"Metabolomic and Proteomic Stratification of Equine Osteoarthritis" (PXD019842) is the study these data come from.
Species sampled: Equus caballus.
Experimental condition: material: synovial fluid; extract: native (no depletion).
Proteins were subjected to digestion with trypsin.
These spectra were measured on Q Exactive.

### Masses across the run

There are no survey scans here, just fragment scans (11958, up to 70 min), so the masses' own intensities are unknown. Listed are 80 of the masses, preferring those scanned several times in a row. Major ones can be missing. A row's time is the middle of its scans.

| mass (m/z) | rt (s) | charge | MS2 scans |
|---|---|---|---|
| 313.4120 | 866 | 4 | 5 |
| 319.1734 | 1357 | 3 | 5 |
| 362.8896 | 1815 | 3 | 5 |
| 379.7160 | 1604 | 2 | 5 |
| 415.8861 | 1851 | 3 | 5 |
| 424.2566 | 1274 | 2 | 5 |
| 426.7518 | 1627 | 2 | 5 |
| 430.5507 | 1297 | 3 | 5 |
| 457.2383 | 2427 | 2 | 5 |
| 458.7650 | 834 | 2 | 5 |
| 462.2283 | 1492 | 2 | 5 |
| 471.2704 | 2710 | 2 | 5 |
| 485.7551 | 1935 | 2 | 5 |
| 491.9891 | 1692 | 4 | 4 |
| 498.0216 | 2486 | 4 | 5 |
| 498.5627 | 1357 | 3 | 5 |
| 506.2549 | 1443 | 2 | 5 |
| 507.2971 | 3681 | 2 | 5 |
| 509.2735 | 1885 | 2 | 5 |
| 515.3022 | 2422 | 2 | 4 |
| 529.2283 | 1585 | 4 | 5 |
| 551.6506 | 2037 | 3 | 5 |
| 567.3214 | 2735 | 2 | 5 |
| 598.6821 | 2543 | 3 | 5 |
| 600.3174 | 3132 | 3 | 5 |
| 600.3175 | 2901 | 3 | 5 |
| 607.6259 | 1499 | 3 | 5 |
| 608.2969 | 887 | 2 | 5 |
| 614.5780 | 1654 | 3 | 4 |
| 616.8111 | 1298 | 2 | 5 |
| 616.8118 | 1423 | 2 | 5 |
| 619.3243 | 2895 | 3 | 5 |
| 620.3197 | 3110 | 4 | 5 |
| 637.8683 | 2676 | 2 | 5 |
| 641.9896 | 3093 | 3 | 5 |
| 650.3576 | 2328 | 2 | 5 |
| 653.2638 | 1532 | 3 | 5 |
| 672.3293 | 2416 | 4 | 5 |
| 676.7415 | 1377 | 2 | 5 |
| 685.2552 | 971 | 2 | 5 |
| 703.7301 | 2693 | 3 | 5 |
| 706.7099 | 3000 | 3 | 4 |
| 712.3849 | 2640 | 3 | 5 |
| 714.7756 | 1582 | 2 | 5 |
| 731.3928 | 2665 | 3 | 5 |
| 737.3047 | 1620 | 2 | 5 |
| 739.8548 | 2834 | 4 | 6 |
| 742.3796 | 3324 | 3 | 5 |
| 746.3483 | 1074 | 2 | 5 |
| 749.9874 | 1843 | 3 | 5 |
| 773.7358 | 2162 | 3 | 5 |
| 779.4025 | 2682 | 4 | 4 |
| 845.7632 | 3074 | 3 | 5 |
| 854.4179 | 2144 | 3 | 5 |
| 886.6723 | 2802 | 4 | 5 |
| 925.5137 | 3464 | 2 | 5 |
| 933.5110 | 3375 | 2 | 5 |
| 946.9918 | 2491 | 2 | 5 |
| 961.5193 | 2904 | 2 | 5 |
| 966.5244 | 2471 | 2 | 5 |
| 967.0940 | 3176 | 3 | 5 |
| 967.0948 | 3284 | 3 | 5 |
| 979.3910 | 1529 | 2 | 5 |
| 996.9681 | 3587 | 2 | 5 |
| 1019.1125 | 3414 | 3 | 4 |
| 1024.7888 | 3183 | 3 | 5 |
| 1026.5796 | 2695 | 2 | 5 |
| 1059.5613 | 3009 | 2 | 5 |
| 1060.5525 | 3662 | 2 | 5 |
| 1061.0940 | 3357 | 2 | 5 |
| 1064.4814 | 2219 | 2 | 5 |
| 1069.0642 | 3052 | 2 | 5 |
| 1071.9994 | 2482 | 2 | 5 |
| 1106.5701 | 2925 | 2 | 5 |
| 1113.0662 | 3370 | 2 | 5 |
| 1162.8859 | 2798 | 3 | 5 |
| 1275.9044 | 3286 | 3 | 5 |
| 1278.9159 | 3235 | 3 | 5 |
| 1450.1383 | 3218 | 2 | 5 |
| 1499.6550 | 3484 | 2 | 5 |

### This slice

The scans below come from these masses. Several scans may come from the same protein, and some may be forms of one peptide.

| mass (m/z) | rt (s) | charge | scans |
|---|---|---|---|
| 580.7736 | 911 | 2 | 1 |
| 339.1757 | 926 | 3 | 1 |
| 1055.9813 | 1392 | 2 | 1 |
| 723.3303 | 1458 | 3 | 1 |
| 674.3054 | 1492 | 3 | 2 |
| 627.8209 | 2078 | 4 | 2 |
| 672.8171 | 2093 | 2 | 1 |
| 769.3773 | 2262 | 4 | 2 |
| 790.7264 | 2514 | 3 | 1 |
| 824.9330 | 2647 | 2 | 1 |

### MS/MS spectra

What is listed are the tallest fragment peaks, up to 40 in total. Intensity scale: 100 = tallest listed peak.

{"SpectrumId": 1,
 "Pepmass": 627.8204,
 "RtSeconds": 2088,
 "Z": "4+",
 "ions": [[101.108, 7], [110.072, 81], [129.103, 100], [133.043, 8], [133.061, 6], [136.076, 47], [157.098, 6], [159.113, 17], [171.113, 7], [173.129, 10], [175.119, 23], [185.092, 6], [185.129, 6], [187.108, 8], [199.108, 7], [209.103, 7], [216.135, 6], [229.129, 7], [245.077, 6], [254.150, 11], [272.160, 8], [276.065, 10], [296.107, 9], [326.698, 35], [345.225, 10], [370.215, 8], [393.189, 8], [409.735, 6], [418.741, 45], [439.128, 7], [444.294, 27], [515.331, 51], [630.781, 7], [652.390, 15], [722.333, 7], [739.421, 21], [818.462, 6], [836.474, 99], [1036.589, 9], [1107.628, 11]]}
Annotated peaks:
y(1) 175.119
y(3) 345.225
y(4) 444.294
y(5) 515.331
y(6) 652.390
y(6)^2 326.698
y(7) 739.421
y(7)^2 370.215
y(8) 836.474
y(8)^2 418.741
y(10) 1036.589
y(11) 1107.628
b(2) 216.135
b(6) 722.333
y(2)-NH3 229.129
y(8)-H2O 818.462
y(8)-H2O^2 409.735
b(2)-NH3 199.108
a(1) 101.108
int(PS-CO) 157.098
int(SV-CO) 159.113
int(AV) 171.113
int(PS) 185.092
int(LA) 185.129
int(SV) 187.108
int(HA) 209.103
int(DE) 245.077
int(LAS-H2O) 254.150
int(LAS) 272.160
int(DC[Carbamidomethyl]) 276.065
int(PSHA) 393.189
int(DC[Carbamidomethyl]Y) 439.128
immonium H 110.072
immonium C(cam) 133.043
immonium Y 136.076
Proposed peptide: KSVDEYKDC[Carbamidomethyl]YLASIPSHAVVAR (confidence 0.99)

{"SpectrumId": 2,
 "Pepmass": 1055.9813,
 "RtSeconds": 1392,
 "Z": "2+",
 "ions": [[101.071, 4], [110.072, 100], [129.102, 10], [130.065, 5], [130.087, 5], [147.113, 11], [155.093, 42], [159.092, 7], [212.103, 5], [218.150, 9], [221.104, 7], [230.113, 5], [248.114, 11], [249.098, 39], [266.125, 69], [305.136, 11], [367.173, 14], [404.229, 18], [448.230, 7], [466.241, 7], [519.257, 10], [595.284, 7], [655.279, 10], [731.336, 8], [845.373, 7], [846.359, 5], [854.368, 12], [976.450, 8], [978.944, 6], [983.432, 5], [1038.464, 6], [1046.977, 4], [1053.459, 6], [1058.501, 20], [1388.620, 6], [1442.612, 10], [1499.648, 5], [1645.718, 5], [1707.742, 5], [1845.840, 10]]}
Annotated peaks:
y(1) 147.113
y(2) 218.150
y(3) 404.229
y(4) 519.257
y(6) 731.336
y(7) 845.373
y(9) 1058.501
y(12) 1388.620
y(14) 1645.718
y(16) 1845.840
b(2) 266.125
b(3) 367.173
b(4) 466.241
b(5) 595.284
b(9) 1053.459
b(15) 1707.742
b(15)^2 854.368
y(1)-H2O 129.102
y(1)-NH3 130.087
y(13)-NH3 1499.648
y(17)-NH3^2 978.944
b(2)-H2O 248.114
b(2)-NH3 249.098
b(4)-H2O 448.230
precursor-H2O^2 1046.977
int(NP) 212.103
int(QT) 230.113
immonium Q 101.071
immonium H 110.072
immonium W 159.092
Proposed peptide: HQTVEQNTDGRNPDDWAK (confidence 0.99)

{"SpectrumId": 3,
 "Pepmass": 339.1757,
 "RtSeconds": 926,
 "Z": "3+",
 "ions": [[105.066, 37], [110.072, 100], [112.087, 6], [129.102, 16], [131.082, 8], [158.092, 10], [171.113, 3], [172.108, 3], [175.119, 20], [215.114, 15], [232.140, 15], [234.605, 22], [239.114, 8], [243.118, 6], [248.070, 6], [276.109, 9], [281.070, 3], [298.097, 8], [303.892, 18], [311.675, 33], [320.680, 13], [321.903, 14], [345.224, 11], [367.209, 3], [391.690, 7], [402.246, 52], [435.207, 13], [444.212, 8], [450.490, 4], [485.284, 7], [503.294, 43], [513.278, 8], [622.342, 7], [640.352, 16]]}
Annotated peaks:
y(1) 175.119
y(2) 232.140
y(3) 345.224
y(4) 402.246
y(5) 503.294
y(6) 640.352
y(6)^2 320.680
y(8)^2 444.212
y(1)-NH3 158.092
y(2)-NH3 215.114
y(5)-H2O 485.284
y(6)-H2O 622.342
y(6)-H2O^2 311.675
y(7)-H2O^2 391.690
y(8)-H2O^2 435.207
int(GL) 171.113
int(HT) 239.114
int(SC[Carbamidomethyl]) 248.070
int(C[Carbamidomethyl]H) 298.097
immonium H 110.072
immonium R-NH3 112.087
Proposed peptide: KSC[Carbamidomethyl]HTGLGR (confidence 0.99)

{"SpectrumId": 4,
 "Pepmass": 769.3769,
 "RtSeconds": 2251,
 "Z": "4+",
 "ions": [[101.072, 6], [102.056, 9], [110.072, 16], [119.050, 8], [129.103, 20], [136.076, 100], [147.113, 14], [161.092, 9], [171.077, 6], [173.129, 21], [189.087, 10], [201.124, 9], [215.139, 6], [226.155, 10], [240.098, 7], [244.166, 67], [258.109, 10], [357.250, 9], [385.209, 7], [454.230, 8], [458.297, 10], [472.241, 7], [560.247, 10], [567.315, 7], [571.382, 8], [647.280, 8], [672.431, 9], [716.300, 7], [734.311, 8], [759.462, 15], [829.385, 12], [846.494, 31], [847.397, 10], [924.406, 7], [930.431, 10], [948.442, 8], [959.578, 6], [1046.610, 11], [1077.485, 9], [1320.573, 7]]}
Annotated peaks:
y(1) 147.113
y(2) 244.166
y(3) 357.250
y(4) 458.297
y(5) 571.382
y(6) 672.431
y(7) 759.462
y(8) 846.494
y(9) 959.578
y(10) 1046.610
b(2) 189.087
b(5) 560.247
b(6) 647.280
b(7) 734.311
b(8) 847.397
b(9) 948.442
b(10) 1077.485
b(12) 1320.573
y(1)-H2O 129.103
y(2)-H2O 226.155
b(2)-H2O 171.077
b(3)-H2O 258.109
b(7)-H2O 716.300
b(8)-H2O 829.385
b(9)-H2O 930.431
b(17)-H2O^2 924.406
a(2) 161.092
int(SL-CO) 173.129
int(SL) 201.124
int(LT) 215.139
int(LTEQ) 472.241
immonium Q 101.072
immonium E 102.056
immonium H 110.072
immonium Y 136.076
Proposed peptide: TSSFHSSLTEQDSKDNTYSLSSTLTLPK (confidence 0.99)

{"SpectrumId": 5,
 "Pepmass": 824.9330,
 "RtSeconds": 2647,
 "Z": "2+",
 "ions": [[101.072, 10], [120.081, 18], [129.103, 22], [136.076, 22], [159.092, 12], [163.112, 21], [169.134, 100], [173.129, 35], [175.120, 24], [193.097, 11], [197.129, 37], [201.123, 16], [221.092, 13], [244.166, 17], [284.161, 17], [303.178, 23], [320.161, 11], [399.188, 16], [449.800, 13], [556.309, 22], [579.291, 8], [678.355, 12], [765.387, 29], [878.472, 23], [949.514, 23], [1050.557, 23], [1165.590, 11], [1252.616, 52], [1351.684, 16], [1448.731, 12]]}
Annotated peaks:
y(1) 175.120
y(2) 303.178
y(4) 579.291
y(5) 678.355
y(6) 765.387
y(7) 878.472
y(8) 949.514
y(9) 1050.557
y(10) 1165.590
y(11) 1252.616
y(12) 1351.684
y(13) 1448.731
b(2) 201.123
a(2) 173.129
int(PV-CO) 169.134
int(PV) 197.129
int(PVS) 284.161
int(PVSD) 399.188
immonium Q 101.072
immonium F 120.081
Proposed peptide: SLPVSDTALSVFEQR (confidence 0.99)

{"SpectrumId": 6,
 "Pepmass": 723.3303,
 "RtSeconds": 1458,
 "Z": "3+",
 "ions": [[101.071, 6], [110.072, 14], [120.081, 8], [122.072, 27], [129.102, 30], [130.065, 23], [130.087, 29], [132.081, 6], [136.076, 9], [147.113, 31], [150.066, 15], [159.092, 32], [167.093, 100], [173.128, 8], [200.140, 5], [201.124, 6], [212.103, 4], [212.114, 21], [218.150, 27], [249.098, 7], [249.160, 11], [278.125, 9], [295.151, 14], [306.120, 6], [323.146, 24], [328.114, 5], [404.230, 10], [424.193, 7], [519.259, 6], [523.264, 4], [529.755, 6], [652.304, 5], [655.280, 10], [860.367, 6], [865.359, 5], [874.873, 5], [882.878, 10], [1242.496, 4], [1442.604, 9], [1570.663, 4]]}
Annotated peaks:
y(1) 147.113
y(2) 218.150
y(3) 404.230
y(4) 519.259
y(9)^2 529.755
b(2) 323.146
b(3) 424.193
b(4) 523.264
b(5) 652.304
b(15)^2 882.878
y(1)-H2O 129.102
y(1)-NH3 130.087
y(2)-H2O 200.140
y(2)-NH3 201.124
b(2)-NH3 306.120
a(1) 167.093
a(2) 295.151
int(NP) 212.103
int(PDD) 328.114
immonium Q 101.071
immonium H 110.072
immonium W 159.092
Proposed peptide: [Carbamidomethyl]-HQTVEQNTDGRNPDDWAK (confidence 0.45) / H[Carbamidomethyl]QTVEQNTDGRNPDDWAK (confidence 0.30)
The site of the modification is ambiguous.

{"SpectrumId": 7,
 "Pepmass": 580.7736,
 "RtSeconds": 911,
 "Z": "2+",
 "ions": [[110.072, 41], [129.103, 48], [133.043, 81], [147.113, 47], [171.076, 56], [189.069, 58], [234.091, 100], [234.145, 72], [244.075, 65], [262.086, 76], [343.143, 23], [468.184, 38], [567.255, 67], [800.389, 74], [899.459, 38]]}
Annotated peaks:
y(1) 147.113
y(2) 234.145
y(7) 800.389
y(8) 899.459
b(2) 262.086
y(1)-H2O 129.103
b(2)-H2O 244.075
b(3)-H2O 343.143
a(1) 133.043
a(2) 234.091
int(SNHE) 468.184
immonium H 110.072
Proposed peptide: C[Carbamidomethyl]TVSNHEVSK (confidence 0.90)

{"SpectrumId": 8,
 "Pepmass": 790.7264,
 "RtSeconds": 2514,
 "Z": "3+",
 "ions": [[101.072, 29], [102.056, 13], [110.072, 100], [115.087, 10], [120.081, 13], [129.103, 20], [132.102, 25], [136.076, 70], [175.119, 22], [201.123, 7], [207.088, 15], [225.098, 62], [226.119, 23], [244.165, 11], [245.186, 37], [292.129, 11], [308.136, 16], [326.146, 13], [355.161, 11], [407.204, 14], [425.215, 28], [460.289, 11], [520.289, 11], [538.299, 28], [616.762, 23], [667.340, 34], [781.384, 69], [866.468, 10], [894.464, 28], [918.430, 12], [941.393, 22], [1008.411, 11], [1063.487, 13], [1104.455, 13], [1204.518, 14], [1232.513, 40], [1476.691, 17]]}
Annotated peaks:
y(1) 132.102
y(2) 245.186
y(12) 1476.691
b(2) 225.098
b(3) 326.146
b(4) 425.215
b(5) 538.299
b(6) 667.340
b(7) 781.384
b(8) 894.464
b(18)^2 1063.487
b(2)-H2O 207.088
b(3)-H2O 308.136
b(4)-H2O 407.204
b(5)-H2O 520.289
a(8) 866.468
int(TV) 201.123
int(PQ) 226.119
int(YQ) 292.129
int(PQE) 355.161
immonium Q 101.072
immonium E 102.056
immonium H 110.072
immonium Y 136.076
Proposed peptide: HSTVLENLPQEADRDEYQLL (confidence 0.90)

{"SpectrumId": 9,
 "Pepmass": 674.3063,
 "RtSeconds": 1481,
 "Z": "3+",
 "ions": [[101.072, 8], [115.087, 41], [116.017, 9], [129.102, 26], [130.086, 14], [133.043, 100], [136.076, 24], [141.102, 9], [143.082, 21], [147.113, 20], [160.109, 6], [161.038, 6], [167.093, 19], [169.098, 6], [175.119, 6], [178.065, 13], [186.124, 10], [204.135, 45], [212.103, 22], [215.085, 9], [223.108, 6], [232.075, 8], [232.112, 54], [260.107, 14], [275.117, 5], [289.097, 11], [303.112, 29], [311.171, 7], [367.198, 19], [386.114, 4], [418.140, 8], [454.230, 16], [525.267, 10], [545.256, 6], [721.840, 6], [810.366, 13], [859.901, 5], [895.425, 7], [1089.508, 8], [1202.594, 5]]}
Annotated peaks:
y(1) 147.113
y(2) 204.135
y(3) 367.198
y(4) 454.230
y(5) 525.267
y(8) 895.425
y(9) 1089.508
y(9)^2 545.256
y(10) 1202.594
y(13)^2 810.366
y(14)^2 859.901
b(2) 143.082
b(3) 303.112
y(1)-H2O 129.102
y(1)-NH3 130.086
y(2)-H2O 186.124
y(12)-NH3^2 721.840
a(2) 115.087
a(3) 275.117
int(AC[Carbamidomethyl]) 232.075
int(C[Carbamidomethyl]V-CO) 232.112
int(C[Carbamidomethyl]V) 260.107
int(C[Carbamidomethyl]Q) 289.097
int(C[Carbamidomethyl]QE) 418.140
immonium Q 101.072
immonium C(cam) 133.043
immonium Y 136.076
Proposed peptide: AAC[Carbamidomethyl]VC[Carbamidomethyl]QELH[Carbamidomethyl]NQQASYGK (confidence 0.90)

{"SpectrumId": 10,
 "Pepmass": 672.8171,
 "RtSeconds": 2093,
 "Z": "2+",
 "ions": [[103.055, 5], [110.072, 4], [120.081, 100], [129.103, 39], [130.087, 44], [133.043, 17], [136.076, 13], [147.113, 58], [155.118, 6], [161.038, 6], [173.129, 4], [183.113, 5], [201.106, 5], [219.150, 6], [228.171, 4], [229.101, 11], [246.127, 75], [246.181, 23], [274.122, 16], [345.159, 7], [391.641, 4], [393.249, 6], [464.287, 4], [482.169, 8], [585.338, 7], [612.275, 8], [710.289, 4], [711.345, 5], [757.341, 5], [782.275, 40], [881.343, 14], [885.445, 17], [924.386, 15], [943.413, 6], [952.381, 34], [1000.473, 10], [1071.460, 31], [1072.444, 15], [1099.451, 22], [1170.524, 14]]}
Annotated peaks:
y(1) 147.113
y(2) 246.181
y(3) 393.249
y(4) 464.287
y(9) 885.445
y(10) 1000.473
b(2) 274.122
b(3) 345.159
b(8) 782.275
b(9) 881.343
b(10) 952.381
b(11) 1099.451
y(1)-H2O 129.103
y(1)-NH3 130.087
y(2)-H2O 228.171
a(1) 133.043
a(2) 246.127
a(10) 924.386
a(11) 1071.460
immonium F 120.081
Proposed peptide: C[Carbamidomethyl]LADGAGDVAFVK, carrying a sodium ion in place of a proton (+21.982 Da) at an undetermined site (confidence 0.90)

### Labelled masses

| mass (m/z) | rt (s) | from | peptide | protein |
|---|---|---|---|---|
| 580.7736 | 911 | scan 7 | C[Carbamidomethyl]TVSNHEVSK | TF |
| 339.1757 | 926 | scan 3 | KSC[Carbamidomethyl]HTGLGR | TF (or a close relative) |
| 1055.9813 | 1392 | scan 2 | HQTVEQNTDGRNPDDWAK | TF |
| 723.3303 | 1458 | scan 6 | [Carbamidomethyl]-HQTVEQNTDGRNPDDWAK (only a guess) | TF, if the peptide is right |
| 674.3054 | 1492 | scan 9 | AAC[Carbamidomethyl]VC[Carbamidomethyl]QELH[Carbamidomethyl]NQQASYGK | TF |
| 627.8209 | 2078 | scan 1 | KSVDEYKDC[Carbamidomethyl]YLASIPSHAVVAR | TF |
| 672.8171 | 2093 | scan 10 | C[Carbamidomethyl]LADGAGDVAFVK + a sodium ion in place of a proton (+21.982 Da) (site open) | TF |
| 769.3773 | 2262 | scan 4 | TSSFHSSLTEQDSKDNTYSLSSTLTLPK | Ig-like domain-containing protein (A0A3Q2LJM7) |
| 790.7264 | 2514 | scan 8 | HSTVLENLPQEADRDEYQLL | TF |
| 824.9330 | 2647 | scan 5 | SLPVSDTALSVFEQR | C8G |

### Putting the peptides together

- Scans 1, 2, 3, 7, 8, 9 and 10: 7 peptides of Serotransferrin (TF, P27425). These scans cover residues 26-35, 132-140, 215-247, 254-275, 562-579 and 621-637 of its 706 residues. 1 of the peptides could also come from a close relative. Scan 6 may belong here too.